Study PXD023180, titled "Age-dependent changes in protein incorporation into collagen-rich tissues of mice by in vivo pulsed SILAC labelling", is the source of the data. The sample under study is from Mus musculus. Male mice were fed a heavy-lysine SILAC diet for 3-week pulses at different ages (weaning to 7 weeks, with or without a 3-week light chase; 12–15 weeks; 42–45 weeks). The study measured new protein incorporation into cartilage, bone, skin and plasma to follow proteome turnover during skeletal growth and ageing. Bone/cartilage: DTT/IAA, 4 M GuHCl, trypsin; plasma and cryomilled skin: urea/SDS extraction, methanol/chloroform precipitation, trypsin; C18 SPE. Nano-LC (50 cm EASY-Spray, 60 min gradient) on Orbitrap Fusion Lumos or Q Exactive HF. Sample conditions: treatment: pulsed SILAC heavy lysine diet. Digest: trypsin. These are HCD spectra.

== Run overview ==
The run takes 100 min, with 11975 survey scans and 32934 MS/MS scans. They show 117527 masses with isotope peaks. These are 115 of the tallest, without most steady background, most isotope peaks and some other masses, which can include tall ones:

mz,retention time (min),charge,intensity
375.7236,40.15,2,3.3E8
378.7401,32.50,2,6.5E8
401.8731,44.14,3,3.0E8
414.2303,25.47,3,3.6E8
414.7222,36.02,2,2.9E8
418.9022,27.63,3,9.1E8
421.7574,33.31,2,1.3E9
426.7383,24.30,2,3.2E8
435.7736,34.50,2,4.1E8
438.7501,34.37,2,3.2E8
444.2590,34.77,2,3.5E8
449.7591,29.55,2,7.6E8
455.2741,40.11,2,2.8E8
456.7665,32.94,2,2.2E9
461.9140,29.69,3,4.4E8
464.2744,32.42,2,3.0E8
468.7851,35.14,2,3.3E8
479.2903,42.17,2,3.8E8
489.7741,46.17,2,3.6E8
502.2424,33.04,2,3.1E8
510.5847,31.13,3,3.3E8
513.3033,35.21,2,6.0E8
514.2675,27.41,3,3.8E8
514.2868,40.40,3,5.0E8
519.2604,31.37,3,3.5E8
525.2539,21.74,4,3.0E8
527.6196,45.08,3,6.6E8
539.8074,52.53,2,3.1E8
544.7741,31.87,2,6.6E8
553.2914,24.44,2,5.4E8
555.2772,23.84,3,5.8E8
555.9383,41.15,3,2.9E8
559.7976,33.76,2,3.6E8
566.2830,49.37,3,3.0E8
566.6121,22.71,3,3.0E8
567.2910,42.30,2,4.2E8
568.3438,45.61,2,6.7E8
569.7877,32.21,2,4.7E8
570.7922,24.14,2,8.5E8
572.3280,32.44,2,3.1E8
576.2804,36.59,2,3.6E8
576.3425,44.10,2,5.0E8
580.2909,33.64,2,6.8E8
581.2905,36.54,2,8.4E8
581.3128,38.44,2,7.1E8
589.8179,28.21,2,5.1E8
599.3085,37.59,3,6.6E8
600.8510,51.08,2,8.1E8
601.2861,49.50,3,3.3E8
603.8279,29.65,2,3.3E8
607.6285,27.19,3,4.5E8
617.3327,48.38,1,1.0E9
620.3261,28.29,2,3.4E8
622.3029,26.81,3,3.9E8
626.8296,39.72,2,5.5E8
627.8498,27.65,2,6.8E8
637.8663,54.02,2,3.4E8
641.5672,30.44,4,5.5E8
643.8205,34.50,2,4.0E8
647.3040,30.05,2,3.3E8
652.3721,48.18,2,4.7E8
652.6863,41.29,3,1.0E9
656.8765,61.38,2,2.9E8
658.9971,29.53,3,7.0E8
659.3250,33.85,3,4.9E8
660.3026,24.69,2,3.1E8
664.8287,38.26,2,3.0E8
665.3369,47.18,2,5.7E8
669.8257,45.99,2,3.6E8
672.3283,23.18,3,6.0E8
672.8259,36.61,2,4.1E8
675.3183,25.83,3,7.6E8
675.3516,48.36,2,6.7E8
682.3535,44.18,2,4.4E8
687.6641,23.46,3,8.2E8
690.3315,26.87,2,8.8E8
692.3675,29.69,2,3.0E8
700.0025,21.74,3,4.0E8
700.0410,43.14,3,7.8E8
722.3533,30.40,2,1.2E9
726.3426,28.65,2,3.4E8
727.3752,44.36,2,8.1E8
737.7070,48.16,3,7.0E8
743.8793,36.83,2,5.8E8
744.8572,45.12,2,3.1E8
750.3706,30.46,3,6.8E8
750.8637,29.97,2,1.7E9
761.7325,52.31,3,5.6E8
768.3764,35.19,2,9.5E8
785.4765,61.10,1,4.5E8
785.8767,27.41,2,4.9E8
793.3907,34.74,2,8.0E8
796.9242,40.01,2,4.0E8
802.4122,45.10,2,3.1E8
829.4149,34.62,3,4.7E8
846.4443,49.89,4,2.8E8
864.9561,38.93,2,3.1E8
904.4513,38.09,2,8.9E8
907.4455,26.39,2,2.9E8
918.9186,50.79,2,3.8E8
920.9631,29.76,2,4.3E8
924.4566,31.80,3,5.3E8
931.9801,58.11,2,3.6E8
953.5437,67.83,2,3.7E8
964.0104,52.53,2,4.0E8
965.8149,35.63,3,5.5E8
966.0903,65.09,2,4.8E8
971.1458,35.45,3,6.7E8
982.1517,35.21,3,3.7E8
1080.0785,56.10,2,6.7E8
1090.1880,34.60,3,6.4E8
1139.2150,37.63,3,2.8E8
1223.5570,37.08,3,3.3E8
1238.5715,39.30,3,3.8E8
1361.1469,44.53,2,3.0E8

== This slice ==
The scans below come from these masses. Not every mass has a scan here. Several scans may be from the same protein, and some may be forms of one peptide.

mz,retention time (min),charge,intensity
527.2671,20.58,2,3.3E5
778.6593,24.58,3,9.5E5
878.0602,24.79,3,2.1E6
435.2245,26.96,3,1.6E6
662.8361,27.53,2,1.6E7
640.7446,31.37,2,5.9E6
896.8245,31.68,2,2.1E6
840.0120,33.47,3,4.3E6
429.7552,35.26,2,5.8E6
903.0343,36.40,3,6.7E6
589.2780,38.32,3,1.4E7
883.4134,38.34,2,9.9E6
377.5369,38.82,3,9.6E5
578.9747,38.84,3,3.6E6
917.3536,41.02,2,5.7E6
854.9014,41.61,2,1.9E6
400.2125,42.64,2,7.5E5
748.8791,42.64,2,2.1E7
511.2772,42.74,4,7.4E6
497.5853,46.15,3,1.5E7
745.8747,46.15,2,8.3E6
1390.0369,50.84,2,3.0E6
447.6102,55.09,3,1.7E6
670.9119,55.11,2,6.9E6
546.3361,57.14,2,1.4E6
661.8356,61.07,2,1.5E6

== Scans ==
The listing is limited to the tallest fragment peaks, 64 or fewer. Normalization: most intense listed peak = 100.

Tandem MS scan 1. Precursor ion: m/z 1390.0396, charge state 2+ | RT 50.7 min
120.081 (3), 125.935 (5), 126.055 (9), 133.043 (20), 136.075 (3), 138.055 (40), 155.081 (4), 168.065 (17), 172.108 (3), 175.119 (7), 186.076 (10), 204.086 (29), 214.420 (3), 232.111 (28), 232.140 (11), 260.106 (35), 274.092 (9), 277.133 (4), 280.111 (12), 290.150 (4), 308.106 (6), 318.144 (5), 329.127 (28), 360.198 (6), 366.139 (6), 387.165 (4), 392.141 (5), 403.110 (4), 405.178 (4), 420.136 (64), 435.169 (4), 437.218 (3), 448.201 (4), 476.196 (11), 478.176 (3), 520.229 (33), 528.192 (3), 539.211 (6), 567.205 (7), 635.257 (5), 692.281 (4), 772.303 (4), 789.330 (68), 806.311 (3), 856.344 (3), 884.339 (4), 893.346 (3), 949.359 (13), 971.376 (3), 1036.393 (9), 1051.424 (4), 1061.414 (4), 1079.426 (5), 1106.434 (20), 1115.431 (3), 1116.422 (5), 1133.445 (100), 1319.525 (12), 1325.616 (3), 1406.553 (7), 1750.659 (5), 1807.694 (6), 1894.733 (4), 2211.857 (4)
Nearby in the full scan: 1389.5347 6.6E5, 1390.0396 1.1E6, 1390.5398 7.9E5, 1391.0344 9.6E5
Annotation:
- 120.081: immonium F
- 133.043: a1
- 136.075: immonium Y
- 155.081: int. PG
- 175.119: y1
- 232.111: a2
- 232.140: y2
- 260.106: b2
- 280.111: int. C(cam)F-CO
- 308.106: int. C(cam)F
- 318.144: int. PGY
- 360.198: y3
- 392.141: a3
- 405.178: int. PGYS
- 420.136: b3
- 520.229: y4
- 539.211: a4
- 567.205: b4
- 635.257: y5
- 692.281: y6
- 772.303: y7-NH3
- 789.330: y7
- 856.344: a7
- 884.339: b7
- 949.359: y8
- 971.376: b8
- 1036.393: y9
- 1106.434: y20^2+
- 1115.431: y10-H2O
- 1116.422: y10-NH3
- 1133.445: y10
- 1319.525: y11
- 1406.553: y12
- 1750.659: y15
- 1807.694: y16
- 1894.733: y17
- 2211.857: y20
Leading candidate: C(cam)VC(cam)FPGYSGPSC(cam)SWPSC(cam)PGDC(cam)QGR at M+1 99%
Source protein: Tenascin XB (Tnxb, A0A5F8MPH8)

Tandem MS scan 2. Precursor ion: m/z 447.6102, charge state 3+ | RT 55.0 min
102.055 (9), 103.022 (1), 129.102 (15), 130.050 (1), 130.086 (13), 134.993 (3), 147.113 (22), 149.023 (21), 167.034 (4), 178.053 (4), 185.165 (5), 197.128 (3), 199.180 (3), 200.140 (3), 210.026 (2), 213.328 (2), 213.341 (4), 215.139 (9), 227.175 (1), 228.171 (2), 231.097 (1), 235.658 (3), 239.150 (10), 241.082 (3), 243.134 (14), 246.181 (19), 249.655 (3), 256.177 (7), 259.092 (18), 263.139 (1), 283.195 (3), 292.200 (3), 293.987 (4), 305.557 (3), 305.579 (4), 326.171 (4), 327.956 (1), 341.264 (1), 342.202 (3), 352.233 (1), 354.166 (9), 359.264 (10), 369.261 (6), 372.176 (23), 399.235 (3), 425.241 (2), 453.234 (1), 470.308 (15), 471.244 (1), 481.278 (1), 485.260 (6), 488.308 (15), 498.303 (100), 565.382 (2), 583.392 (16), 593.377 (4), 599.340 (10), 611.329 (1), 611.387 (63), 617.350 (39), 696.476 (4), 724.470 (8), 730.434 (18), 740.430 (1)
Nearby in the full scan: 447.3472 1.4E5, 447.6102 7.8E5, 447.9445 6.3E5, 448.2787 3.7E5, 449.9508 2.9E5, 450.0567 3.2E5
Annotation:
- 102.055: immonium E
- 129.102: y1-H2O
- 130.086: y1-NH3
- 147.113: y1
- 199.180: int. IL-CO
- 215.139: int. LE-CO
- 227.175: int. IL
- 228.171: y2-H2O
- 231.097: int. EE-CO
- 239.150: b2-NH3
- 241.082: int. EE-H2O
- 243.134: int. LE
- 246.181: y2
- 249.655: b4^2+
- 256.177: b2
- 259.092: int. EE
- 341.264: a3
- 342.202: int. ELV
- 352.233: b3-NH3
- 354.166: int. LEE-H2O
- 359.264: y3
- 369.261: b3
- 372.176: int. LEE
- 399.235: int. RLE
- 470.308: a4
- 471.244: int. EELV
- 481.278: b4-NH3
- 485.260: int. EILE
- 488.308: y4
- 498.303: b4
- 583.392: a5
- 593.377: b5-H2O
- 599.340: y5-H2O
- 611.387: b5
- 617.350: y5
- 696.476: a6
- 724.470: b6
- 730.434: y6
Leading candidate: VRLEILEELVK 99%
Source protein: Tenascin XB (Tnxb, A0A5F8MPH8)

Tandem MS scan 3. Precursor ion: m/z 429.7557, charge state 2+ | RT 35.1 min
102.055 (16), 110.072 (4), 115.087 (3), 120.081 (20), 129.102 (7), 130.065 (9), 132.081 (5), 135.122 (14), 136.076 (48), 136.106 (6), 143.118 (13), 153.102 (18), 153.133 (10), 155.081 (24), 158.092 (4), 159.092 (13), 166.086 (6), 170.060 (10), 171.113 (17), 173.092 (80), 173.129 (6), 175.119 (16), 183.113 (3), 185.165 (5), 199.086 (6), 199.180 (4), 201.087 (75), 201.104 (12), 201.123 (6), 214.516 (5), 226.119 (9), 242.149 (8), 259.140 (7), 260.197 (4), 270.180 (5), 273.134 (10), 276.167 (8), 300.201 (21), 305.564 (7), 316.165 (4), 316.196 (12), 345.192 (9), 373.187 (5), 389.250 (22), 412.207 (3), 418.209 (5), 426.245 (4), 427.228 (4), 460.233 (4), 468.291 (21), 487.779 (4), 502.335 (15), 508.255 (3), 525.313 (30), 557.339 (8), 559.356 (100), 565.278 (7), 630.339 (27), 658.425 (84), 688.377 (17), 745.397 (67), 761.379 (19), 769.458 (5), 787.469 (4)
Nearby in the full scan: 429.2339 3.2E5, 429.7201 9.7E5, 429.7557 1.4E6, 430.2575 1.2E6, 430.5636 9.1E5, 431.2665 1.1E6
Annotation:
- 102.055: immonium E
- 143.118: int. GL-CO
- 158.092: y1-NH3
- 171.113: int. GL
- 173.092: a2
- 175.119: y1
- 201.087: b2
- 259.140: y2-NH3
- 270.180: int. VGL
- 276.167: y2
- 389.250: y3
- 502.335: y4
- 559.356: y5
- 658.425: y6
- 769.458: y7-H2O
- 787.469: y7
Leading candidate: AEVGLLTR 98%
Source protein: Cell migration-inducing and hyaluronan-binding protein (Cemip, Q8BI06) (or a close relative)

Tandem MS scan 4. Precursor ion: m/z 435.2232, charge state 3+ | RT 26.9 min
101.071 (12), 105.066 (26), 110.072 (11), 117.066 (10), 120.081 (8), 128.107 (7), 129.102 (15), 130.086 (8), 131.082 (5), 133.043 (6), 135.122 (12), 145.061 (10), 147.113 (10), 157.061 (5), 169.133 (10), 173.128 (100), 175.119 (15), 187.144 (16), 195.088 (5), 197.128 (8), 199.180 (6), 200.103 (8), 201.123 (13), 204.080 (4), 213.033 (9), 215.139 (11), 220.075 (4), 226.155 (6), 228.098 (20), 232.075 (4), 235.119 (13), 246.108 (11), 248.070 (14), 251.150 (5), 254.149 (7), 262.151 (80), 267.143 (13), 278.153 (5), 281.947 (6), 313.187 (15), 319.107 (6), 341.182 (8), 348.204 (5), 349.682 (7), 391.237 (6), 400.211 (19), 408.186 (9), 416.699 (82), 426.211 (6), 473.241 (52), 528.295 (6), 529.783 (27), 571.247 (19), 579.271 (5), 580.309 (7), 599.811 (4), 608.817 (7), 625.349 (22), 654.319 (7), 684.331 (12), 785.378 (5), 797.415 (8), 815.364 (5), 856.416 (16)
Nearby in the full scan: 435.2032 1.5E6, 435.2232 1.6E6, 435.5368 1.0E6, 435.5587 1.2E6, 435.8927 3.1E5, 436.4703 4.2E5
Annotation:
- 117.066: a2
- 145.061: b2
- 175.119: y1
- 228.098: b3-H2O
- 246.108: b3
- 262.151: y2
- 267.143: y4^2+
- 341.182: b4-H2O
- 408.186: y7-NH3^2+
- 416.699: y7^2+
- 473.241: y8^2+
- 529.783: y9^2+
- 571.247: int. PSDRD
- 580.309: y10^2+
- 599.811: y11-H2O^2+
- 608.817: y11^2+
- 815.364: y7-NH3
Leading candidate: SGTLLPSDRDSR 99%
Source protein: Cell migration-inducing and hyaluronan-binding protein (Cemip, Q8BI06)

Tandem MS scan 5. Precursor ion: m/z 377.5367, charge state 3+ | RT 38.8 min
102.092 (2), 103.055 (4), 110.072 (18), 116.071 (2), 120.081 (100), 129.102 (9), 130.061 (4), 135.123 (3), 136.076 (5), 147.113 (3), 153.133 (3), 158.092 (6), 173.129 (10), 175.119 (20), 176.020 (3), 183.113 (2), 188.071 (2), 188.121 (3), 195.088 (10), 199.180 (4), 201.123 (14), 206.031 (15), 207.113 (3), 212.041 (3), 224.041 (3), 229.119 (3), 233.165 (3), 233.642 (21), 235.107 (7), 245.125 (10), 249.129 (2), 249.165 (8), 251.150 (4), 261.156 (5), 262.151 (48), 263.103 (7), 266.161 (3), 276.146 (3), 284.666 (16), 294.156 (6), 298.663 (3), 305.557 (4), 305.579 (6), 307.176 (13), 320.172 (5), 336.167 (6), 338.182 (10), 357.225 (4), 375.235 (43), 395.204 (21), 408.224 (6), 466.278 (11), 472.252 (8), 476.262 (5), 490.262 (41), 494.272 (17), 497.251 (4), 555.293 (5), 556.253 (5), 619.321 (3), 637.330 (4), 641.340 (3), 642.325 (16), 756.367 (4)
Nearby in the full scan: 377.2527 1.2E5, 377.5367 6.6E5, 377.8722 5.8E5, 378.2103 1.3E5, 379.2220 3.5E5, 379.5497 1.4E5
Annotation:
- 110.072: immonium H
- 120.081: immonium F
- 158.092: y1-NH3
- 173.129: a2
- 175.119: y1
- 183.113: b2-H2O
- 188.121: y3^2+
- 195.088: int. HG
- 201.123: b2
- 229.119: int. DL
- 235.107: int. FD-CO
- 245.125: y2-NH3
- 251.150: int. LH
- 262.151: y2
- 263.103: int. FD
- 294.156: int. HGV
- 320.172: b3-H2O
- 338.182: b3
- 357.225: y3-H2O
- 375.235: y3
- 395.204: b4
- 466.278: a5
- 472.252: y4-H2O
- 476.262: b5-H2O
- 490.262: y4
- 494.272: b5
- 619.321: y5-H2O
- 637.330: y5
- 641.340: b6
- 756.367: b7
Leading candidate: SLHGVFDLSR 99%
Source protein: Tenascin XB (Tnxb, A0A5F8MPH8)

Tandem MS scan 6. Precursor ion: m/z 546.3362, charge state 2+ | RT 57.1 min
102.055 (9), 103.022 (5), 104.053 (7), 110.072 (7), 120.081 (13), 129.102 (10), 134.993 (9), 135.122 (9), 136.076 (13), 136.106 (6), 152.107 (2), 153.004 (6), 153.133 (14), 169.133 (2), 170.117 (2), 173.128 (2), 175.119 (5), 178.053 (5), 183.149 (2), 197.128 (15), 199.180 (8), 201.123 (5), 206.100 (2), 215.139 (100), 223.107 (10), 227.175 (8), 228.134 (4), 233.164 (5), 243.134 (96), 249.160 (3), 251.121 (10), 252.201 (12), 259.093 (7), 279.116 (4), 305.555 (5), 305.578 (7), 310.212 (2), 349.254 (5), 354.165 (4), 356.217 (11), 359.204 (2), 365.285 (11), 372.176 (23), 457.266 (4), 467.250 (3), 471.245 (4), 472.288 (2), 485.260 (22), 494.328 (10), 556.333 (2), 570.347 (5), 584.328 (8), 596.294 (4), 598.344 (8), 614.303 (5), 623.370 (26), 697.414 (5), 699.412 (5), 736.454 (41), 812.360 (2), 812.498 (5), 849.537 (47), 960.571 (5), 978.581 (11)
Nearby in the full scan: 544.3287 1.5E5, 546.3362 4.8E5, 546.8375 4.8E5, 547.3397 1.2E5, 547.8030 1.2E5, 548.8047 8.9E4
Annotation:
- 102.055: immonium E
- 135.122: y1-H2O
- 136.106: y1-NH3
- 153.133: y1
- 199.180: int. IL-CO
- 215.139: a2
- 227.175: int. IL
- 243.134: b2
- 252.201: y2
- 259.093: int. EE
- 354.165: int. LEE-H2O
- 356.217: b3
- 365.285: y3
- 372.176: int. LEE
- 471.245: int. EELV
- 485.260: int. EILE
- 494.328: y4
- 570.347: a5
- 598.344: b5
- 623.370: y5
- 736.454: y6
- 849.537: y7
- 960.571: y8-H2O
- 978.581: y8
Leading candidate: LEILEELVK(+6) 99%
Source protein: Tenascin XB (Tnxb, A0A5F8MPH8)

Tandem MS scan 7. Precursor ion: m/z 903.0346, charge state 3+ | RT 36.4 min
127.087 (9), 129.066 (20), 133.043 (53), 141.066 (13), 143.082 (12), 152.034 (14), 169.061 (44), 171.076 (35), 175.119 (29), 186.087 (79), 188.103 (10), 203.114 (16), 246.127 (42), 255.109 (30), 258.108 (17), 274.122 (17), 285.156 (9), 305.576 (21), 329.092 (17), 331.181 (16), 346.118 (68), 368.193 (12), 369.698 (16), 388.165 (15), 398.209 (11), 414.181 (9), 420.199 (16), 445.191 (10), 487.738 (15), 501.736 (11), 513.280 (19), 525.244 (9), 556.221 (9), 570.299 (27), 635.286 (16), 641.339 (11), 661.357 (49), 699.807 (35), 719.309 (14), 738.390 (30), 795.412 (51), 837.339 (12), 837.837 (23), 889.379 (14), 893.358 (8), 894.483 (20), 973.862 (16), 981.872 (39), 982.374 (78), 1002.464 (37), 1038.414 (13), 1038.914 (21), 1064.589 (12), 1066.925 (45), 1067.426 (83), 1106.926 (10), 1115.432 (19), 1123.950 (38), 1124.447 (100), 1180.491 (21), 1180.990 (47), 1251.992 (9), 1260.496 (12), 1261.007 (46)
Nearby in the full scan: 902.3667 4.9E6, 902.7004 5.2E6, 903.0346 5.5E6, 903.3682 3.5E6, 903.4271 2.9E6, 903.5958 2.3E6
Annotation:
- 133.043: immonium C(cam)
- 169.061: b2-NH3
- 175.119: y1
- 186.087: b2
- 285.156: int. LNG
- 329.092: b3-NH3
- 331.181: y5^2+
- 346.118: b3
- 388.165: int. C(cam)LN
- 525.244: y9^2+
- 556.221: b5-NH3
- 635.286: y11^2+
- 661.357: y5
- 699.807: y12^2+
- 837.339: y14^2+
- 837.837: y14^2+ M+1
- 981.872: y16^2+
- 982.374: y16^2+ M+1
- 1038.414: y17^2+
- 1038.914: y17^2+ M+1
- 1066.925: y18^2+
- 1067.426: y18^2+ M+1
- 1115.432: y19-NH3^2+
- 1123.950: y19^2+
- 1124.447: y19^2+ M+1
- 1180.491: y20^2+
- 1180.990: y20^2+ M+1
- 1251.992: y21-NH3^2+
- 1260.496: y21^2+
- 1261.007: y21^2+ M+1
Leading candidate: GQC(cam)LNGLC(cam)EC(cam)DEGYSGEDC(cam)GIRR at M+2 95%
Source protein: Tenascin XB (Tnxb, A0A5F8MPH8)

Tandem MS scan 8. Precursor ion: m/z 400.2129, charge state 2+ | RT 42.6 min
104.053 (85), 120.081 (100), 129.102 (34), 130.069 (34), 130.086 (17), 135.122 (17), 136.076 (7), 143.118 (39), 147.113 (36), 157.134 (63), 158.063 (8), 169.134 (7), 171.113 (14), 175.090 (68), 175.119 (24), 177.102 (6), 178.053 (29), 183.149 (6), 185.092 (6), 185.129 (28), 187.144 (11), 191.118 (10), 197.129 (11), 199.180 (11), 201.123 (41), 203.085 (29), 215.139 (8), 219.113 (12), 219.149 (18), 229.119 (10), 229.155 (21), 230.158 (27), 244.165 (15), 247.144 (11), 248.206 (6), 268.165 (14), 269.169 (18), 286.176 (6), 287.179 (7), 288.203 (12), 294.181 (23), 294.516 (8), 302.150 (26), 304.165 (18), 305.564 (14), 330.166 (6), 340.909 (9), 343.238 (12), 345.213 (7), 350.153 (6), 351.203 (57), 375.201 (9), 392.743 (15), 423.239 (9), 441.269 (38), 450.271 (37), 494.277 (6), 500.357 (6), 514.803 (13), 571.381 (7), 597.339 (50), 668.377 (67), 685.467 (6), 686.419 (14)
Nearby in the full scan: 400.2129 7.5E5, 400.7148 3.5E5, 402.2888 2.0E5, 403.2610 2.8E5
Annotation:
- 104.053: immonium M
- 120.081: immonium F
- 129.102: y1-H2O
- 130.086: y1-NH3
- 147.113: y1
- 175.090: a2
- 191.118: int. AF-CO
- 203.085: b2
- 219.113: int. AF
- 219.149: int. FV-CO
- 247.144: int. FV
- 294.181: y2
- 304.165: int. FVG
- 350.153: b3
- 351.203: y3
- 375.201: int. AFVG
- 450.271: y4
- 597.339: y5
- 668.377: y6
Leading candidate: MAFVGFK 99%
Source protein: Cell migration-inducing and hyaluronan-binding protein (Cemip, Q8BI06)

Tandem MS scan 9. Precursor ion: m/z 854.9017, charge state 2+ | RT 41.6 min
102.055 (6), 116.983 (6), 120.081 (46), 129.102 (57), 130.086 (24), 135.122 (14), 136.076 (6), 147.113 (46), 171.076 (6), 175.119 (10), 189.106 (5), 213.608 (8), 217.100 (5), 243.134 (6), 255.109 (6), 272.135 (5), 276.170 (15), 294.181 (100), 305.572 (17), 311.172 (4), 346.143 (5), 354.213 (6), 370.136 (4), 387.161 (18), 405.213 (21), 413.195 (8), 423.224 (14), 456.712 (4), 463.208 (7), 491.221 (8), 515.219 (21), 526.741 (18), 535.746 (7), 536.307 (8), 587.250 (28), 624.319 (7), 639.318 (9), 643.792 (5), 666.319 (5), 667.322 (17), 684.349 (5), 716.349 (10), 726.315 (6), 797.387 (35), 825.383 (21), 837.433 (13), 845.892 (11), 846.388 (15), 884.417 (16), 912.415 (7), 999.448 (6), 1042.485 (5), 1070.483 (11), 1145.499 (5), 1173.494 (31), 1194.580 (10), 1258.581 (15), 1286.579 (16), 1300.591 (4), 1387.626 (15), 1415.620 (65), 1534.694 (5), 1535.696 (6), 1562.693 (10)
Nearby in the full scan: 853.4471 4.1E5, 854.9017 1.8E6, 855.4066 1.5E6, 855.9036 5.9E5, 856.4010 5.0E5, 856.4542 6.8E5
Annotation:
- 102.055: immonium E
- 120.081: immonium F
- 129.102: y1-H2O
- 130.086: y1-NH3
- 147.113: y1
- 189.106: int. CL-CO
- 217.100: int. CL
- 243.134: int. LE
- 255.109: b2-NH3
- 272.135: b2
- 276.170: y2-H2O
- 294.181: y2
- 311.172: int. PNV
- 346.143: int. CLE
- 370.136: b3-NH3
- 387.161: b3
- 405.213: y3-H2O
- 413.195: b7^2+
- 423.224: y3
- 456.712: b8^2+
- 491.221: b9-H2O^2+
- 515.219: b4
- 526.741: b10-H2O^2+
- 535.746: b10^2+
- 536.307: y4
- 587.250: b11^2+
- 639.318: y5
- 643.792: b12^2+
- 726.315: b6
- 797.387: y7
- 825.383: b7
- 845.892: precursor-H2O^2+
- 846.388: precursor-NH3^2+
- 884.417: y8
- 912.415: b8
- 999.448: b9
- 1042.485: a10
- 1070.483: b10
- 1145.499: a11
- 1173.494: b11
- 1194.580: y11
- 1258.581: a12
- 1286.579: b12
- 1387.626: a13
- 1415.620: b13
- 1534.694: a14
- 1535.696: a14 M+1
- 1562.693: b14
Leading candidate: DRDQPNVSSACLEFK 99%
Source protein: Cartilage intermediate layer protein 1 (Cilp, Q66K08)

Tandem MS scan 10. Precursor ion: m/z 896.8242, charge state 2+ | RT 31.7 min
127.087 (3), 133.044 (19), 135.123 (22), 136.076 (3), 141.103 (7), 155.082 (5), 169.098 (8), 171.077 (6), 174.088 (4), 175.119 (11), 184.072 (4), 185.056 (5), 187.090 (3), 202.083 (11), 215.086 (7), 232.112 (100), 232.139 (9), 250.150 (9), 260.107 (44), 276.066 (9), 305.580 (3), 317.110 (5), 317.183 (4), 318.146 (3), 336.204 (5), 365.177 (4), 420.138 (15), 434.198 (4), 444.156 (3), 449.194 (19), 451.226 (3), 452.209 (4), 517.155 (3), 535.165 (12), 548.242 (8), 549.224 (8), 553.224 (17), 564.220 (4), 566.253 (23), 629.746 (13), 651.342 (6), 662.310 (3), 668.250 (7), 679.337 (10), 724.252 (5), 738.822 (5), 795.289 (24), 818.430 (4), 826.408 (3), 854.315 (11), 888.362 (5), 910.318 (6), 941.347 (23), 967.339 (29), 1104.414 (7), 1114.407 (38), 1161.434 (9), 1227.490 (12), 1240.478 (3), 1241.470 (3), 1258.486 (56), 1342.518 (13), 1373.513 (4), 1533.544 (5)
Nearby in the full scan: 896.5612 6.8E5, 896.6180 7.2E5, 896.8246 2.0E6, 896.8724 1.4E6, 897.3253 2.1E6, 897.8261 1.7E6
Annotation:
- 127.087: int. PG-CO
- 133.044: a1
- 136.076: immonium Y
- 155.082: int. PG
- 175.119: y1
- 232.112: a2
- 260.107: b2
- 276.066: int. C(cam)D
- 318.146: int. PGY
- 420.138: b3
- 517.155: b4-H2O
- 535.165: b4
- 553.224: y4
- 629.746: y11^2+
- 668.250: y5
- 854.315: y7
- 941.347: y8
- 1104.414: y9
- 1161.434: y10
- 1240.478: y11-H2O
- 1241.470: y11-NH3
- 1258.486: y11
- 1373.513: y12
- 1533.544: y13
Leading candidate: C(cam)VC(cam)DPGYSGEDC(cam)SMR 99%
Source protein: Tenascin XB (Tnxb, A0A5F8MPH8)

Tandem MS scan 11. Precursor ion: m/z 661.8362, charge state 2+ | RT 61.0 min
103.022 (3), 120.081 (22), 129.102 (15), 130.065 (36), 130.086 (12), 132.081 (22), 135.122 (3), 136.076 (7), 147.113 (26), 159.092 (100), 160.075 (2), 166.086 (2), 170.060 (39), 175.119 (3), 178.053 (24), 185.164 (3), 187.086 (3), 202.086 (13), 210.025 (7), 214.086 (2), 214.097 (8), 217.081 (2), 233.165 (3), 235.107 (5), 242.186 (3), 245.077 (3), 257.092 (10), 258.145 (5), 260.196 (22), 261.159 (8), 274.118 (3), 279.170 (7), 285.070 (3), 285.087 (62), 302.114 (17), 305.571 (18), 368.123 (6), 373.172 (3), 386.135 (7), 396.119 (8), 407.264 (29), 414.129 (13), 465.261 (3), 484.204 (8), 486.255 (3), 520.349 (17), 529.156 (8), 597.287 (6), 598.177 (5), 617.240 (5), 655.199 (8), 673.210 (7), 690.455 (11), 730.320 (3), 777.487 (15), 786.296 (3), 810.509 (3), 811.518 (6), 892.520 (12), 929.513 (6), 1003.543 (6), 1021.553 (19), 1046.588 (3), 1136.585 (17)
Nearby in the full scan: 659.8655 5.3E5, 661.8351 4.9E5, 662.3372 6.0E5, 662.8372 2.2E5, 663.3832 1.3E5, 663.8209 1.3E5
Annotation:
- 120.081: immonium F
- 129.102: y1-H2O
- 130.086: y1-NH3
- 147.113: y1
- 159.092: immonium W
- 217.081: int. DE-CO
- 233.165: int. LF-CO
- 242.186: y2-H2O
- 245.077: int. DE
- 258.145: int. SGL
- 260.196: y2
- 261.159: int. LF
- 274.118: a2
- 302.114: b2
- 373.172: int. DSGL
- 407.264: y3
- 520.349: y4
- 690.455: y6
- 777.487: y7
- 892.520: y8
- 1003.543: y9-H2O
- 1021.553: y9
- 1136.585: y10
Leading candidate: WDEDSGLLFLK 99%
Source protein: Cell migration-inducing and hyaluronan-binding protein (Cemip, Q8BI06)

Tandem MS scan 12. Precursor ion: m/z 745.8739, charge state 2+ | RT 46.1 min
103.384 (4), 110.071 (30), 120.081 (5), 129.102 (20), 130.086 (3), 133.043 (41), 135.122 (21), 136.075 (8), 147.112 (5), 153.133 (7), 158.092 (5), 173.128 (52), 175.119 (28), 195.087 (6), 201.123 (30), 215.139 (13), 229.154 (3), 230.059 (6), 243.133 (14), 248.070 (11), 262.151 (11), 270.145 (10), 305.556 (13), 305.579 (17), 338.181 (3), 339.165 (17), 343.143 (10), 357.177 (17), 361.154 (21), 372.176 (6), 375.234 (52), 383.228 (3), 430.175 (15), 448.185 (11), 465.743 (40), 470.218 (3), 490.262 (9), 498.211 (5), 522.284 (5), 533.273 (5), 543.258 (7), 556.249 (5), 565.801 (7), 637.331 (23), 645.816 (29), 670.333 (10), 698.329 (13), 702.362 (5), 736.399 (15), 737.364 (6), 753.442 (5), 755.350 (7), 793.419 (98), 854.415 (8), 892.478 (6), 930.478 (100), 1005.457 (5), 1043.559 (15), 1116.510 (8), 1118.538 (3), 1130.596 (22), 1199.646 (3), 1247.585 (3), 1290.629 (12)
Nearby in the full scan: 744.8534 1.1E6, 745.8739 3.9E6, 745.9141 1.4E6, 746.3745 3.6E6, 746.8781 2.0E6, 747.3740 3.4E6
Compared with scan 5, the neutral mass is about 360.14 Da heavier. Shared peaks include scan 5's b2, y1, y2, y3, y4 and y5. Moved by the same mass: scan 5's b3 to 698.329 (b6 here), b4 to 755.350 (b7 here), b5 to 854.415 (b8 here), b7 to 1116.510 (b10 here).
Annotation:
- 110.071: immonium H
- 120.081: immonium F
- 133.043: immonium C(cam)
- 158.092: y1-NH3
- 173.128: a2
- 175.119: y1
- 195.087: int. HG
- 201.123: b2
- 230.059: int. C(cam)S-H2O
- 248.070: int. C(cam)S
- 262.151: y2
- 338.181: int. SLH
- 343.143: b3-H2O
- 361.154: b3
- 375.234: y3
- 430.175: b4-H2O
- 448.185: b4
- 465.743: y8^2+
- 490.262: y4
- 498.211: int. C(cam)SLH
- 522.284: y9^2+
- 543.258: b5-H2O
- 565.801: y10^2+
- 637.331: y5
- 645.816: y11^2+
- 670.333: a6
- 698.329: b6
- 702.362: y12^2+
- 736.399: y6
- 737.364: precursor-NH3^2+
- 755.350: b7
- 793.419: y7
- 854.415: b8
- 930.478: y8
- 1043.559: y9
- 1116.510: b10
- 1130.596: y10
- 1290.629: y11
Leading candidate: SLC(cam)SLHGVFDLSR 99%
Source protein: Tenascin XB (Tnxb, A0A5F8MPH8)

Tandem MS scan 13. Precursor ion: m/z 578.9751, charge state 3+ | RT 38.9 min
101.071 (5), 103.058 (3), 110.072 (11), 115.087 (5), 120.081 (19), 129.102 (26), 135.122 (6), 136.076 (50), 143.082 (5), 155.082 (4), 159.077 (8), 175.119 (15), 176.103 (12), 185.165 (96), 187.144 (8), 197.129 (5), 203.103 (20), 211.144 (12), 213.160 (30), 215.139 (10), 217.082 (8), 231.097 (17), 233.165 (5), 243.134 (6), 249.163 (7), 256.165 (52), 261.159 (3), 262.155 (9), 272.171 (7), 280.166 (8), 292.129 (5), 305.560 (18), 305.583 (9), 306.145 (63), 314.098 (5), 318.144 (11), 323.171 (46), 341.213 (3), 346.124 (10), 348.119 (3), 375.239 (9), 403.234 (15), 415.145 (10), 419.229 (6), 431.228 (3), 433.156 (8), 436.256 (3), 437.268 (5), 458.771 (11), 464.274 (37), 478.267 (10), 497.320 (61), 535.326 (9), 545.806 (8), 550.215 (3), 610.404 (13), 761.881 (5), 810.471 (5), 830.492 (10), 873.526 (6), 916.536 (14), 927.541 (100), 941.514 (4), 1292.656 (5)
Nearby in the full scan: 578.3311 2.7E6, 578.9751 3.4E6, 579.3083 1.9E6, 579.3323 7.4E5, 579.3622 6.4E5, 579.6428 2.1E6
Annotation:
- 136.076: immonium Y
- 155.082: int. PG
- 175.119: y1
- 185.165: a2
- 187.144: int. IT-CO
- 197.129: int. IT-H2O
- 203.103: int. TE-CO
- 211.144: int. IP
- 213.160: b2
- 215.139: int. IT
- 231.097: int. TE
- 249.163: y4^2+
- 272.171: y2
- 318.144: int. YPG
- 346.124: int. TED
- 431.228: int. PGYI
- 433.156: int. TEDS
- 464.274: y8^2+
- 497.320: y4
- 545.806: y9^2+
- 610.404: y5
- 761.881: y13^2+
- 830.492: y7
- 927.541: y8
- 1292.656: y11
Leading candidate: VITEDSYPGYIPKPR 99%
Source protein: Cell migration-inducing and hyaluronan-binding protein (Cemip, Q8BI06)

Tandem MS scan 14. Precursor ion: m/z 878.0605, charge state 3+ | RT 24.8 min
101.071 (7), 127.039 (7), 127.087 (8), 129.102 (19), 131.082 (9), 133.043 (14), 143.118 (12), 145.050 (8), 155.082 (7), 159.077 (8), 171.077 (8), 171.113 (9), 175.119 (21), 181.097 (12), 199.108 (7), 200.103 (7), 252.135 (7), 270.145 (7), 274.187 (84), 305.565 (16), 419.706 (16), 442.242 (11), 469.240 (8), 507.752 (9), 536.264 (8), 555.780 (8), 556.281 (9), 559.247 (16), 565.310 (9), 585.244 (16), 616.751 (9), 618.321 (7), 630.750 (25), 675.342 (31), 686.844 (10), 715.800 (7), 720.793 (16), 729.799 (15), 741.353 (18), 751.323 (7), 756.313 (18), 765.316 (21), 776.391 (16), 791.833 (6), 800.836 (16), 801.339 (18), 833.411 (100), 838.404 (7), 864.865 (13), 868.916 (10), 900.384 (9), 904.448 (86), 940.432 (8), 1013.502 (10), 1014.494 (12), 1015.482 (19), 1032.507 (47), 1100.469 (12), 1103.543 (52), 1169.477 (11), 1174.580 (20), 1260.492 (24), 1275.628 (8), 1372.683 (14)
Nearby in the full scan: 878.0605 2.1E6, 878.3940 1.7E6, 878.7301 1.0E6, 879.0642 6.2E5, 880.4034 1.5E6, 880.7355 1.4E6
Annotation:
- 101.071: immonium Q
- 131.082: int. TG-CO
- 133.043: immonium C(cam)
- 143.118: a2
- 159.077: int. TG
- 171.113: b2
- 175.119: y1
- 181.097: int. PT-H2O
- 199.108: int. PT
- 200.103: int. AQ
- 252.135: int. PTA-H2O
- 270.145: int. PTA
- 274.187: y2
- 469.240: int. PTAAQ
- 507.752: y10-H2O^2+
- 565.310: b5
- 618.321: y5
- 630.750: b11^2+
- 675.342: y6
- 686.844: y14^2+
- 720.793: b13-H2O^2+
- 729.799: b13^2+
- 756.313: b14-H2O^2+
- 765.316: b14^2+
- 776.391: y7
- 791.833: b15-H2O^2+
- 800.836: b15^2+
- 801.339: b15^2+ M+1
- 833.411: y8
- 864.865: b16^2+
- 900.384: b17^2+
- 904.448: y9
- 940.432: b9
- 1014.494: y10-H2O
- 1015.482: y10-NH3
- 1032.507: y10
- 1100.469: b10
- 1103.543: y11
- 1174.580: y12
- 1260.492: b11
- 1275.628: y13
- 1372.683: y14
Leading candidate: GLKEHC(cam)TGGC(cam)C(cam)PTAAQAGTGQTDVR 99%
Source protein: Tenascin XB (Tnxb, A0A5F8MPH8)

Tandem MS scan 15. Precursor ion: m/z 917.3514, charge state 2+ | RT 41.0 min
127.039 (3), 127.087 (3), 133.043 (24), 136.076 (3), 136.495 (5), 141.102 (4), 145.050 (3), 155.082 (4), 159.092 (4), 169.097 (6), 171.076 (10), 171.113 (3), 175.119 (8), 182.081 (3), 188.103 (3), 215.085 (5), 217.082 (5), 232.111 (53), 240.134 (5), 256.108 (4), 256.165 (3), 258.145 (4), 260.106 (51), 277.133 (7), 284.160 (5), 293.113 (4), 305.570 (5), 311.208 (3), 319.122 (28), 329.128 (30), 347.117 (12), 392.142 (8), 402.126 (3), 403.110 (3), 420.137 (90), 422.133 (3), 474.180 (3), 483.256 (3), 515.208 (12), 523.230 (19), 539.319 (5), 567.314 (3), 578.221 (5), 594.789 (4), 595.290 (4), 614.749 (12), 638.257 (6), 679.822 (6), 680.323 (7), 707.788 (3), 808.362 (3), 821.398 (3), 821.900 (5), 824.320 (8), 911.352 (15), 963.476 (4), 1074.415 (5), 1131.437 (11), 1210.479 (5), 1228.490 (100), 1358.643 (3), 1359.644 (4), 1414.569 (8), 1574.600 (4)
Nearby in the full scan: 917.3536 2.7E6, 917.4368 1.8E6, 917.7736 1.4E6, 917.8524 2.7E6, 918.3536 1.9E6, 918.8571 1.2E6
Annotation:
- 127.087: int. PG-CO
- 133.043: a1
- 136.076: immonium Y
- 155.082: int. PG
- 159.092: immonium W
- 175.119: y1
- 232.111: a2
- 260.106: b2
- 319.122: int. C(cam)W-CO
- 347.117: int. C(cam)W
- 392.142: a3
- 402.126: b3-H2O
- 420.137: b3
- 523.230: y4
- 614.749: y11^2+
- 638.257: y5
- 707.788: y12^2+
- 824.320: y7
- 911.352: y8
- 1074.415: y9
- 1131.437: y10
- 1210.479: y11-H2O
- 1228.490: y11
- 1414.569: y12
- 1574.600: y13
Leading candidate: C(cam)VC(cam)WPGYSGEDC(cam)STR 99%
Source protein: Tenascin XB (Tnxb, A0A5F8MPH8)

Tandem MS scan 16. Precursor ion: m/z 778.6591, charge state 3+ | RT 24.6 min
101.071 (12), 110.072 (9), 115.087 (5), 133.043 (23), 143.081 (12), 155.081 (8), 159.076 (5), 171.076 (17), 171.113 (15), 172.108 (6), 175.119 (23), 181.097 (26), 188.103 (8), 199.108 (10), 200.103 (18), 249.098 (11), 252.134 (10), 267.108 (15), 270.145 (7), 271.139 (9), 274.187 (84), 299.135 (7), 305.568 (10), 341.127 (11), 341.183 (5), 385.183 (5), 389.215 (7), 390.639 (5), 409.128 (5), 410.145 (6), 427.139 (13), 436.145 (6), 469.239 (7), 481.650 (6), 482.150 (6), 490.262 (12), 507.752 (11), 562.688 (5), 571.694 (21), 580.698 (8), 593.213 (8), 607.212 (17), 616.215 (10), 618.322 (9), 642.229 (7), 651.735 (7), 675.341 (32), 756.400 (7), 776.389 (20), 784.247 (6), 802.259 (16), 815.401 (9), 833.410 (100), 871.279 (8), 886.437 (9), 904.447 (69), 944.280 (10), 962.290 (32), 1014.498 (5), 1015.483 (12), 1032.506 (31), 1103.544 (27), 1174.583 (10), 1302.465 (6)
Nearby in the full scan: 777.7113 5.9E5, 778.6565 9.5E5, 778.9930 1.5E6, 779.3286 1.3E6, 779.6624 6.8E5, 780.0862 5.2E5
Against scan 14, the neutral mass is about 298.20 Da lighter. Recurring here: that scan's y5, y6, y7, y8, y9, y10, y11 and y12. Shifted by that mass, divided by the ion's charge: that scan's b5 to 267.108 (b2 here), b9 to 642.229 (b6 here), b10 to 802.259 (b7 here), b11 to 962.290 (b8 here), b11^2+ to 481.650 (b8^2+ here).
Annotation:
- 101.071: immonium Q
- 110.072: immonium H
- 115.087: int. AA-CO
- 133.043: immonium C(cam)
- 143.081: int. AA
- 159.076: int. TG
- 171.113: int. PT-CO
- 172.108: int. AQ-CO
- 175.119: y1
- 181.097: int. PT-H2O
- 199.108: int. PT
- 200.103: int. AQ
- 249.098: b2-H2O
- 252.134: int. PTA-H2O
- 267.108: b2
- 270.145: int. PTA
- 271.139: int. AAQ
- 274.187: y2
- 341.183: int. PTAA
- 389.215: y3
- 409.128: b3-H2O
- 427.139: b3
- 469.239: int. PTAAQ
- 481.650: b8^2+
- 482.150: b8^2+ M+1
- 490.262: y4
- 507.752: y10-H2O^2+
- 571.694: b10-H2O^2+
- 580.698: b10^2+
- 607.212: b11-H2O^2+
- 616.215: b11^2+
- 618.322: y5
- 642.229: b6
- 651.735: b12^2+
- 675.341: y6
- 776.389: y7
- 784.247: b7-H2O
- 802.259: b7
- 815.401: y8-H2O
- 833.410: y8
- 886.437: y9-H2O
- 904.447: y9
- 944.280: b8-H2O
- 962.290: b8
- 1014.498: y10-H2O
- 1015.483: y10-NH3
- 1032.506: y10
- 1103.544: y11
- 1174.583: y12
- 1302.465: b12
Leading candidate: EHC(cam)TGGC(cam)C(cam)PTAAQAGTGQTDVR 99%
Source protein: Tenascin XB (Tnxb, A0A5F8MPH8)

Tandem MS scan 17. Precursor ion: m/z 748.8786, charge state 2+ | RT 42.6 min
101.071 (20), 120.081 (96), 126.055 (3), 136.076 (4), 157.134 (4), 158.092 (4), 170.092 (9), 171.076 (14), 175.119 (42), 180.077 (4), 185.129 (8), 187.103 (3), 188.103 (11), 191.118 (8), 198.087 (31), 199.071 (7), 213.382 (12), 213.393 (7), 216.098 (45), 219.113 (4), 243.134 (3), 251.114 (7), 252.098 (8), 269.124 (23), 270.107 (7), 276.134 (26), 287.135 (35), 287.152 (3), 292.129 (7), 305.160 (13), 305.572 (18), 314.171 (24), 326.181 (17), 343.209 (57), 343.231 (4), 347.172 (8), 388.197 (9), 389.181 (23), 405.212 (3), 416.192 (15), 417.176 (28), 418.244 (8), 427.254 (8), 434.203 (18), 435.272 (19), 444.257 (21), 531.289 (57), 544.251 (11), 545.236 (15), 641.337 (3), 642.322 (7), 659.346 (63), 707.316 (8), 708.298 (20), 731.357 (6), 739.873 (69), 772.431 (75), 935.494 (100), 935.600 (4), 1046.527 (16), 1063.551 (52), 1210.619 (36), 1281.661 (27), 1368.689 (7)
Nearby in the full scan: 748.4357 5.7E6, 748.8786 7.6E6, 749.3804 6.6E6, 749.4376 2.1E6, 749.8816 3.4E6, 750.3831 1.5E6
Annotation:
- 101.071: a1
- 120.081: immonium F
- 136.076: immonium Y
- 158.092: y1-NH3
- 175.119: y1
- 188.103: a2
- 191.118: int. AF-CO
- 198.087: b2-H2O
- 199.071: b2-NH3
- 216.098: b2
- 219.113: int. AF
- 269.124: b3-H2O
- 270.107: b3-NH3
- 276.134: int. FQ
- 287.135: b3
- 292.129: int. QY
- 326.181: y3-NH3
- 343.209: y3
- 347.172: int. AFQ
- 405.212: int. QYL
- 416.192: b4-H2O
- 417.176: b4-NH3
- 434.203: b4
- 444.257: y4
- 531.289: y5
- 544.251: b5-H2O
- 545.236: b5-NH3
- 641.337: y11^2+
- 642.322: y6-NH3
- 659.346: y6
- 707.316: b6-H2O
- 708.298: b6-NH3
- 739.873: precursor-H2O^2+
- 772.431: y7
- 935.494: y8
- 1046.527: y9-NH3
- 1063.551: y9
- 1210.619: y10
- 1281.661: y11
- 1368.689: y12
Leading candidate: QSAFQYLQSTPAR 99%
Source protein: Cartilage intermediate layer protein 1 (Cilp, Q66K08)

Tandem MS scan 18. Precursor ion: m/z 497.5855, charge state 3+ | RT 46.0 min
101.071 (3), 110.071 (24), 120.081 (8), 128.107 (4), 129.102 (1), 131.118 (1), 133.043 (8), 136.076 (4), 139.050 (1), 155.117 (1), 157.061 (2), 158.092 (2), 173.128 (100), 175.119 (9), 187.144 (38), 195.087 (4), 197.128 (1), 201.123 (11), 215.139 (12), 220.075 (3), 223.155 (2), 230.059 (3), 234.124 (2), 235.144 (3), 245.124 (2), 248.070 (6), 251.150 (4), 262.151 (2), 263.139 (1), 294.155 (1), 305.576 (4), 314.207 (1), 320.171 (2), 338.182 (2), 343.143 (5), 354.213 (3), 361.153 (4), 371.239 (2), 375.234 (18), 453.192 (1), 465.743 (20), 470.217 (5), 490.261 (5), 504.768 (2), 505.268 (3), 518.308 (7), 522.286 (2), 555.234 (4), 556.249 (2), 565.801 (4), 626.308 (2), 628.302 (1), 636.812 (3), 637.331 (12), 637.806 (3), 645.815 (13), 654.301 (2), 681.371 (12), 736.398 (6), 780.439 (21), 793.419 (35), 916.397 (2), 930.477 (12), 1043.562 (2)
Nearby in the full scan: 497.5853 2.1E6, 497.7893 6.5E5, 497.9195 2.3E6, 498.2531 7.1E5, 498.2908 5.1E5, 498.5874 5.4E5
The same neutral mass as scan 12, in a different charge state and at about the same time. The peaks in common include that scan's y6, y7, y8, y8^2+, y9, y9^2+, y10^2+ and y11^2+.
Annotation:
- 110.071: immonium H
- 120.081: immonium F
- 133.043: immonium C(cam)
- 158.092: y1-NH3
- 173.128: a2
- 175.119: y1
- 195.087: int. HG
- 201.123: b2
- 220.075: int. C(cam)S-CO
- 223.155: int. LH-CO
- 230.059: int. C(cam)S-H2O
- 245.124: y2-NH3
- 248.070: int. C(cam)S
- 251.150: int. LH
- 262.151: y2
- 294.155: int. HGV
- 320.171: int. SLH-H2O
- 338.182: int. SLH
- 343.143: b3-H2O
- 361.153: b3
- 375.234: y3
- 465.743: y8^2+
- 490.261: y4
- 522.286: y9^2+
- 565.801: y10^2+
- 636.812: y11-H2O^2+
- 637.331: y5
- 645.815: y11^2+
- 736.398: y6
- 793.419: y7
- 930.477: y8
- 1043.562: y9
Leading candidate: SLC(cam)SLHGVFDLSR 99%
Source protein: Tenascin XB (Tnxb, A0A5F8MPH8)

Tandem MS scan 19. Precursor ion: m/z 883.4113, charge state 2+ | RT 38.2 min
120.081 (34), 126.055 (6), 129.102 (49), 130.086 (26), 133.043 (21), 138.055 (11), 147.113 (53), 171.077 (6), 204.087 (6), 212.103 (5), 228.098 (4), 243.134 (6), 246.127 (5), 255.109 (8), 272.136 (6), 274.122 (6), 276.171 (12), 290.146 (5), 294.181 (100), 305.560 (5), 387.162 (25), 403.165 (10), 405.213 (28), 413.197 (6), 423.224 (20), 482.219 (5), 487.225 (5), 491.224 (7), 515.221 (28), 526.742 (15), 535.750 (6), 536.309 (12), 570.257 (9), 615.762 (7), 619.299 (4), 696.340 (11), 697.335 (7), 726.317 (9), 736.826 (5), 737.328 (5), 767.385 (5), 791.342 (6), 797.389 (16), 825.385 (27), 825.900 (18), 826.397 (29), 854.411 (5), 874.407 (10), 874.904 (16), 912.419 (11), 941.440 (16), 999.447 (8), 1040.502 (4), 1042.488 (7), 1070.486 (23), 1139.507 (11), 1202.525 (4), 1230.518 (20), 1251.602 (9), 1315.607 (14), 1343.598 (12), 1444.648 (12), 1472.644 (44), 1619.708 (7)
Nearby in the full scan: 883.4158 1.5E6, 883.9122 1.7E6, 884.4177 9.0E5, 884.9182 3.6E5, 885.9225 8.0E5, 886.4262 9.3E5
Compared with scan 9, the neutral mass is about 57.02 Da heavier. Shared peaks include that scan's b8, b9, b10, b10^2+, y1, y2, y3 and y4. Shifted by that mass, divided by the ion's charge: scan 9's b11 to 1230.518, b11^2+ to 615.762, b12 to 1343.598, b13 to 1472.644, b14 to 1619.708.
Annotation:
- 120.081: immonium F
- 129.102: y1-H2O
- 130.086: y1-NH3
- 133.043: immonium C(cam)
- 147.113: y1
- 212.103: int. PN
- 243.134: int. LE
- 246.127: int. C(cam)L-CO
- 255.109: b2-NH3
- 272.136: b2
- 274.122: int. C(cam)L
- 276.171: y2-H2O
- 294.181: y2
- 387.162: b3
- 403.165: int. C(cam)LE
- 405.213: y3-H2O
- 413.197: b7^2+
- 423.224: y3
- 487.225: a4
- 491.224: b9-H2O^2+
- 515.221: b4
- 526.742: b10-H2O^2+
- 535.750: b10^2+
- 536.309: y4
- 615.762: b11^2+
- 696.340: y5
- 726.317: b6
- 736.826: b13^2+
- 737.328: b13^2+ M+1
- 797.389: a7
- 825.385: b7
- 825.900: y14^2+
- 826.397: y14^2+ M+1
- 854.411: y7
- 874.407: precursor-H2O^2+
- 874.904: precursor-NH3^2+
- 912.419: b8
- 941.440: y8
- 999.447: b9
- 1040.502: y9
- 1042.488: a10
- 1070.486: b10
- 1202.525: a11
- 1230.518: b11
- 1251.602: y11
- 1315.607: a12
- 1343.598: b12
- 1444.648: a13
- 1472.644: b13
- 1619.708: b14
Leading candidate: DRDQPNVSSAC(cam)LEFK 99%
Source protein: Cartilage intermediate layer protein 1 (Cilp, Q66K08)

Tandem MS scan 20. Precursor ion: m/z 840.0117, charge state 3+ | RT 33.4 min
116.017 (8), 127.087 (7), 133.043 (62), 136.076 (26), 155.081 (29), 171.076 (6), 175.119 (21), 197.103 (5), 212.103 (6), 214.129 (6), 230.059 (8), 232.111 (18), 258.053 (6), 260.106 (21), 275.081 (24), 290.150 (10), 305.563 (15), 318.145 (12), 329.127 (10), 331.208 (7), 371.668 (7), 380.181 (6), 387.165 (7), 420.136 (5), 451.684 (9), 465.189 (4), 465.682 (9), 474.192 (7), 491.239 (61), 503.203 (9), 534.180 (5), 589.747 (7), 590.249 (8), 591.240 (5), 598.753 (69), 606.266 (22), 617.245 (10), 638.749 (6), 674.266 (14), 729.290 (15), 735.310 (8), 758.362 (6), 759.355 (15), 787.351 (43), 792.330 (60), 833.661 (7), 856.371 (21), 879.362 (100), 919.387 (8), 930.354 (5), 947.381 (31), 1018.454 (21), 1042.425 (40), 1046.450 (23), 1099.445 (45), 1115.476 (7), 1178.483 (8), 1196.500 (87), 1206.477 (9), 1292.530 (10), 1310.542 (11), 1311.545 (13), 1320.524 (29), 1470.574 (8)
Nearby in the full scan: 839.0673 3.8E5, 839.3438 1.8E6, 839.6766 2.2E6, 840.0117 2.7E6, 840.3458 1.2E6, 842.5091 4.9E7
Annotation:
- 127.087: int. PG-CO
- 133.043: immonium C(cam)
- 136.076: immonium Y
- 155.081: int. PG
- 175.119: y1
- 197.103: b2-NH3
- 212.103: int. NP
- 214.129: b2
- 232.111: int. C(cam)V-CO
- 260.106: int. C(cam)V
- 275.081: int. C(cam)N
- 318.145: int. PGY
- 329.127: b6-NH3^2+
- 331.208: y3
- 420.136: int. C(cam)VC(cam)
- 465.189: b8-H2O^2+
- 465.682: b8-NH3^2+
- 474.192: b8^2+
- 491.239: y4
- 503.203: b4
- 534.180: int. C(cam)VC(cam)N
- 589.747: y11-H2O^2+
- 590.249: y11-H2O^2+ M+1
- 591.240: int. PGYSGE
- 598.753: y11^2+
- 606.266: y5
- 617.245: b5
- 674.266: b6
- 729.290: b13-NH3^2+
- 735.310: y6
- 759.355: a7
- 787.351: b7
- 792.330: y7
- 833.661: precursor-NH3^3+
- 879.362: y8
- 919.387: a8
- 930.354: b8-NH3
- 947.381: b8
- 1018.454: a9
- 1042.425: y9
- 1046.450: b9
- 1099.445: y10
- 1178.483: y11-H2O
- 1196.500: y11
- 1206.477: b10
- 1292.530: y12-H2O
- 1310.542: y12
- 1311.545: y12 M+1
- 1320.524: b11
- 1470.574: y13
Leading candidate: GRC(cam)ENGLC(cam)VC(cam)NPGYSGEDC(cam)GVR at M+2 99%
Source protein: Tenascin XB (Tnxb, A0A5F8MPH8)

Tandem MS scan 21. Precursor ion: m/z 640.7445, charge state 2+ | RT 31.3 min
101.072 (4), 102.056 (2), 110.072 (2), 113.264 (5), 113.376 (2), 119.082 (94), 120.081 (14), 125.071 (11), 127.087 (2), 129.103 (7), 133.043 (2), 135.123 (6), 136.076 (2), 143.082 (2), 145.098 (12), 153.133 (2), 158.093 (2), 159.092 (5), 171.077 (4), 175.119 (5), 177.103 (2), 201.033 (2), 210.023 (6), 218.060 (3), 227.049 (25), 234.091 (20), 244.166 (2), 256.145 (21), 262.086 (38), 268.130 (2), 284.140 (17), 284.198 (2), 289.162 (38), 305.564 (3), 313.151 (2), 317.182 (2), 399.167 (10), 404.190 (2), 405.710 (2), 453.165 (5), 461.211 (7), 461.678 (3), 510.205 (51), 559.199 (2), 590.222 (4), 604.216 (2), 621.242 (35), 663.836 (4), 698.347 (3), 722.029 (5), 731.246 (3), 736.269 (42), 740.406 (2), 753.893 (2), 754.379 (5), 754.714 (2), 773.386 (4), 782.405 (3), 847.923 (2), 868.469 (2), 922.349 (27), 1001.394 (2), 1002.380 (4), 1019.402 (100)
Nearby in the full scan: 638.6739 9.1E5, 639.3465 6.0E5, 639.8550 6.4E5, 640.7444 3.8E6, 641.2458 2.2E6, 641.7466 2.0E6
Annotation:
- 133.043: immonium C(cam)
- 158.093: y1-NH3
- 159.092: immonium W
- 175.119: y1
- 218.060: int. C(cam)G
- 234.091: a2
- 256.145: int. PW-CO
- 262.086: b2
- 284.140: int. PW
- 289.162: y3
- 399.167: int. PWD
- 404.190: y4
- 453.165: y8-NH3^2+
- 461.211: y5
- 461.678: y8^2+
- 510.205: y9^2+
- 559.199: int. C(cam)PWD
- 590.222: y10^2+
- 604.216: y6-NH3
- 621.242: y6
- 731.246: int. PWDC(cam)GD
- 736.269: y7
- 922.349: y8
- 1001.394: y9-H2O
- 1002.380: y9-NH3
- 1019.402: y9
Leading candidate: TC(cam)PWDC(cam)GDGGR 99%
Source protein: Tenascin XB (Tnxb, A0A5F8MPH8)

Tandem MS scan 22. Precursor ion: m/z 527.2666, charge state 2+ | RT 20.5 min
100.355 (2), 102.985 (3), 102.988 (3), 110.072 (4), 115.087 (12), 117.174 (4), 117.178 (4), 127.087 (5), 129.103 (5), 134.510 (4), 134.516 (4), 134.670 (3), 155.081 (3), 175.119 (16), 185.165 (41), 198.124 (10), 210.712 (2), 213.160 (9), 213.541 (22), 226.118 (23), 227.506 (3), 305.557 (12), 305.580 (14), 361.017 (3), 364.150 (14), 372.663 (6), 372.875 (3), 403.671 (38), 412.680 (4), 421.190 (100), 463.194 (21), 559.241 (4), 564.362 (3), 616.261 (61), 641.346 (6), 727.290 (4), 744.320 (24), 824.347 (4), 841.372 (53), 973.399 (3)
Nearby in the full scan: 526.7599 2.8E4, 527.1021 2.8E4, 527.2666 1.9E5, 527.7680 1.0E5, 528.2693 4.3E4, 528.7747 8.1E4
Annotation:
- 110.072: immonium H
- 175.119: y1
- 185.165: a2
- 198.124: int. PQ-CO
- 213.160: b2
- 226.118: int. PQ
- 364.150: y6-NH3^2+
- 372.663: y6^2+
- 412.680: y7-NH3^2+
- 421.190: y7^2+
- 559.241: y4
- 616.261: y5
- 727.290: y6-NH3
- 744.320: y6
- 824.347: y7-NH3
- 841.372: y7
Leading candidate: VIPQGSC(cam)HR 99%
Source protein: Cartilage intermediate layer protein 1 (Cilp, Q66K08)

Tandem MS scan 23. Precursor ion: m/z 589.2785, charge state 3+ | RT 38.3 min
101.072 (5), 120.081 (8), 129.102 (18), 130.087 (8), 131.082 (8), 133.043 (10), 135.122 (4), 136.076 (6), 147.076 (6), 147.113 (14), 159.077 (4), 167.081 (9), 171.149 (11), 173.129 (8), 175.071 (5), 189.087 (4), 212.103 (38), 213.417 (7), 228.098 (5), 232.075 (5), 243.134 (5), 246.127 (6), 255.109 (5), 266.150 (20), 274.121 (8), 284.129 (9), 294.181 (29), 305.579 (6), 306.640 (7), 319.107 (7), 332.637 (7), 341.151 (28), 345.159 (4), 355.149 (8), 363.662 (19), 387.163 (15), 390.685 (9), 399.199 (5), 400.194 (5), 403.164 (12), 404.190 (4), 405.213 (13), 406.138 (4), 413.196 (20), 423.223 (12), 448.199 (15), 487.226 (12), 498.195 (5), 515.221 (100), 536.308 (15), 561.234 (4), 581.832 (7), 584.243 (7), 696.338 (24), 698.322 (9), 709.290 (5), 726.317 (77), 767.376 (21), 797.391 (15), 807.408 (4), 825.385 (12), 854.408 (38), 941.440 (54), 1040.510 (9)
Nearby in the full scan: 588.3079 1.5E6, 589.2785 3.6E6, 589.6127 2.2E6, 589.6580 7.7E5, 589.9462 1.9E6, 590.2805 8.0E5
The same neutral mass as scan 19, at another charge and at about the same time. The peaks in common include that scan's y1, y2, y3, y4, y5, y7, y8 and y9.
Annotation:
- 101.072: immonium Q
- 120.081: immonium F
- 129.102: y1-H2O
- 130.087: y1-NH3
- 131.082: int. SA-CO
- 133.043: immonium C(cam)
- 147.076: int. SS-CO
- 147.113: y1
- 159.077: int. SA
- 175.071: int. SS
- 212.103: int. PN
- 232.075: int. AC(cam)
- 243.134: int. LE
- 246.127: int. C(cam)L-CO
- 255.109: b2-NH3
- 274.121: int. C(cam)L
- 294.181: y2
- 306.640: b5^2+
- 319.107: int. SAC(cam)
- 345.159: int. AC(cam)L
- 355.149: b6-NH3^2+
- 363.662: b6^2+
- 387.163: b3
- 400.194: int. RDQ
- 403.164: int. C(cam)LE
- 404.190: b7-H2O^2+
- 405.213: y3-H2O
- 406.138: int. SSAC(cam)
- 413.196: b7^2+
- 423.223: y3
- 448.199: b8-NH3^2+
- 487.226: a4
- 498.195: b4-NH3
- 515.221: b4
- 536.308: y4
- 696.338: y5
- 698.322: a6
- 709.290: b6-NH3
- 726.317: b6
- 767.376: y6
- 797.391: a7
- 825.385: b7
- 854.408: y7
- 941.440: y8
- 1040.510: y9
Leading candidate: DRDQPNVSSAC(cam)LEFK 99%
Source protein: Cartilage intermediate layer protein 1 (Cilp, Q66K08)

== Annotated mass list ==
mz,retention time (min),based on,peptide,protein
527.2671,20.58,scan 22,VIPQGSC(cam)HR,Cilp
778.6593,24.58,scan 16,EHC(cam)TGGC(cam)C(cam)PTAAQAGTGQTDVR,Tnxb
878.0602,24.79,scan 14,GLKEHC(cam)TGGC(cam)C(cam)PTAAQAGTGQTDVR,Tnxb
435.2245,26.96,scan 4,SGTLLPSDRDSR,Cemip
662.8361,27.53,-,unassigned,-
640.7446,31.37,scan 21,TC(cam)PWDC(cam)GDGGR,Tnxb
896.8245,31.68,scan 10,C(cam)VC(cam)DPGYSGEDC(cam)SMR,Tnxb
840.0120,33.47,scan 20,GRC(cam)ENGLC(cam)VC(cam)NPGYSGEDC(cam)GVR at M+2,Tnxb
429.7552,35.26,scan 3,AEVGLLTR,Cemip (or a close relative)
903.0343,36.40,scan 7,GQC(cam)LNGLC(cam)EC(cam)DEGYSGEDC(cam)GIRR at M+2,Tnxb
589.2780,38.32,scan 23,DRDQPNVSSAC(cam)LEFK,Cilp
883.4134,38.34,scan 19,DRDQPNVSSAC(cam)LEFK,Cilp
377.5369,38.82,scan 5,SLHGVFDLSR,Tnxb
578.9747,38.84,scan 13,VITEDSYPGYIPKPR,Cemip
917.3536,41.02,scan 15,C(cam)VC(cam)WPGYSGEDC(cam)STR,Tnxb
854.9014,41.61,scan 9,DRDQPNVSSACLEFK,Cilp
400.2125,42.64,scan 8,MAFVGFK,Cemip
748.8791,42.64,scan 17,QSAFQYLQSTPAR,Cilp
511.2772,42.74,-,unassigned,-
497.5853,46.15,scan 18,SLC(cam)SLHGVFDLSR,Tnxb
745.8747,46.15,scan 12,SLC(cam)SLHGVFDLSR,Tnxb
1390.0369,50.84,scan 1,C(cam)VC(cam)FPGYSGPSC(cam)SWPSC(cam)PGDC(cam)QGR at M+1,Tnxb
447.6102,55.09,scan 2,VRLEILEELVK,Tnxb
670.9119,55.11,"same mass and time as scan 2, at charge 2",VRLEILEELVK,Tnxb
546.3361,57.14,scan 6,LEILEELVK(+6),Tnxb
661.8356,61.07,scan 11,WDEDSGLLFLK,Cemip

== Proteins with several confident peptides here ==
- Scans 1, 2, 5, 6, 7, 10, 12, 14, 15, 16, 18, 20 and 21: 12 peptides of Tenascin XB (Tnxb, A0A5F8MPH8). These scans cover residues 94-142, 189-212, 275-296, 313-338, 344-358 and 554-576 of its 4356 residues.
- Scans 3, 4, 8, 11 and 13: 5 peptides of Cell migration-inducing and hyaluronan-binding protein (Cemip, Q8BI06). These scans cover residues 489-496, 635-646, 650-664, 1131-1141 and 1322-1328 of its 1361 residues. 1 of the peptides could also come from a close relative.
- Scans 9, 17, 19, 22 and 23: 3 peptides of Cartilage intermediate layer protein 1 (Cilp, Q66K08). These scans cover residues 995-1009, 1027-1035 and 1127-1139 of its 1184 residues.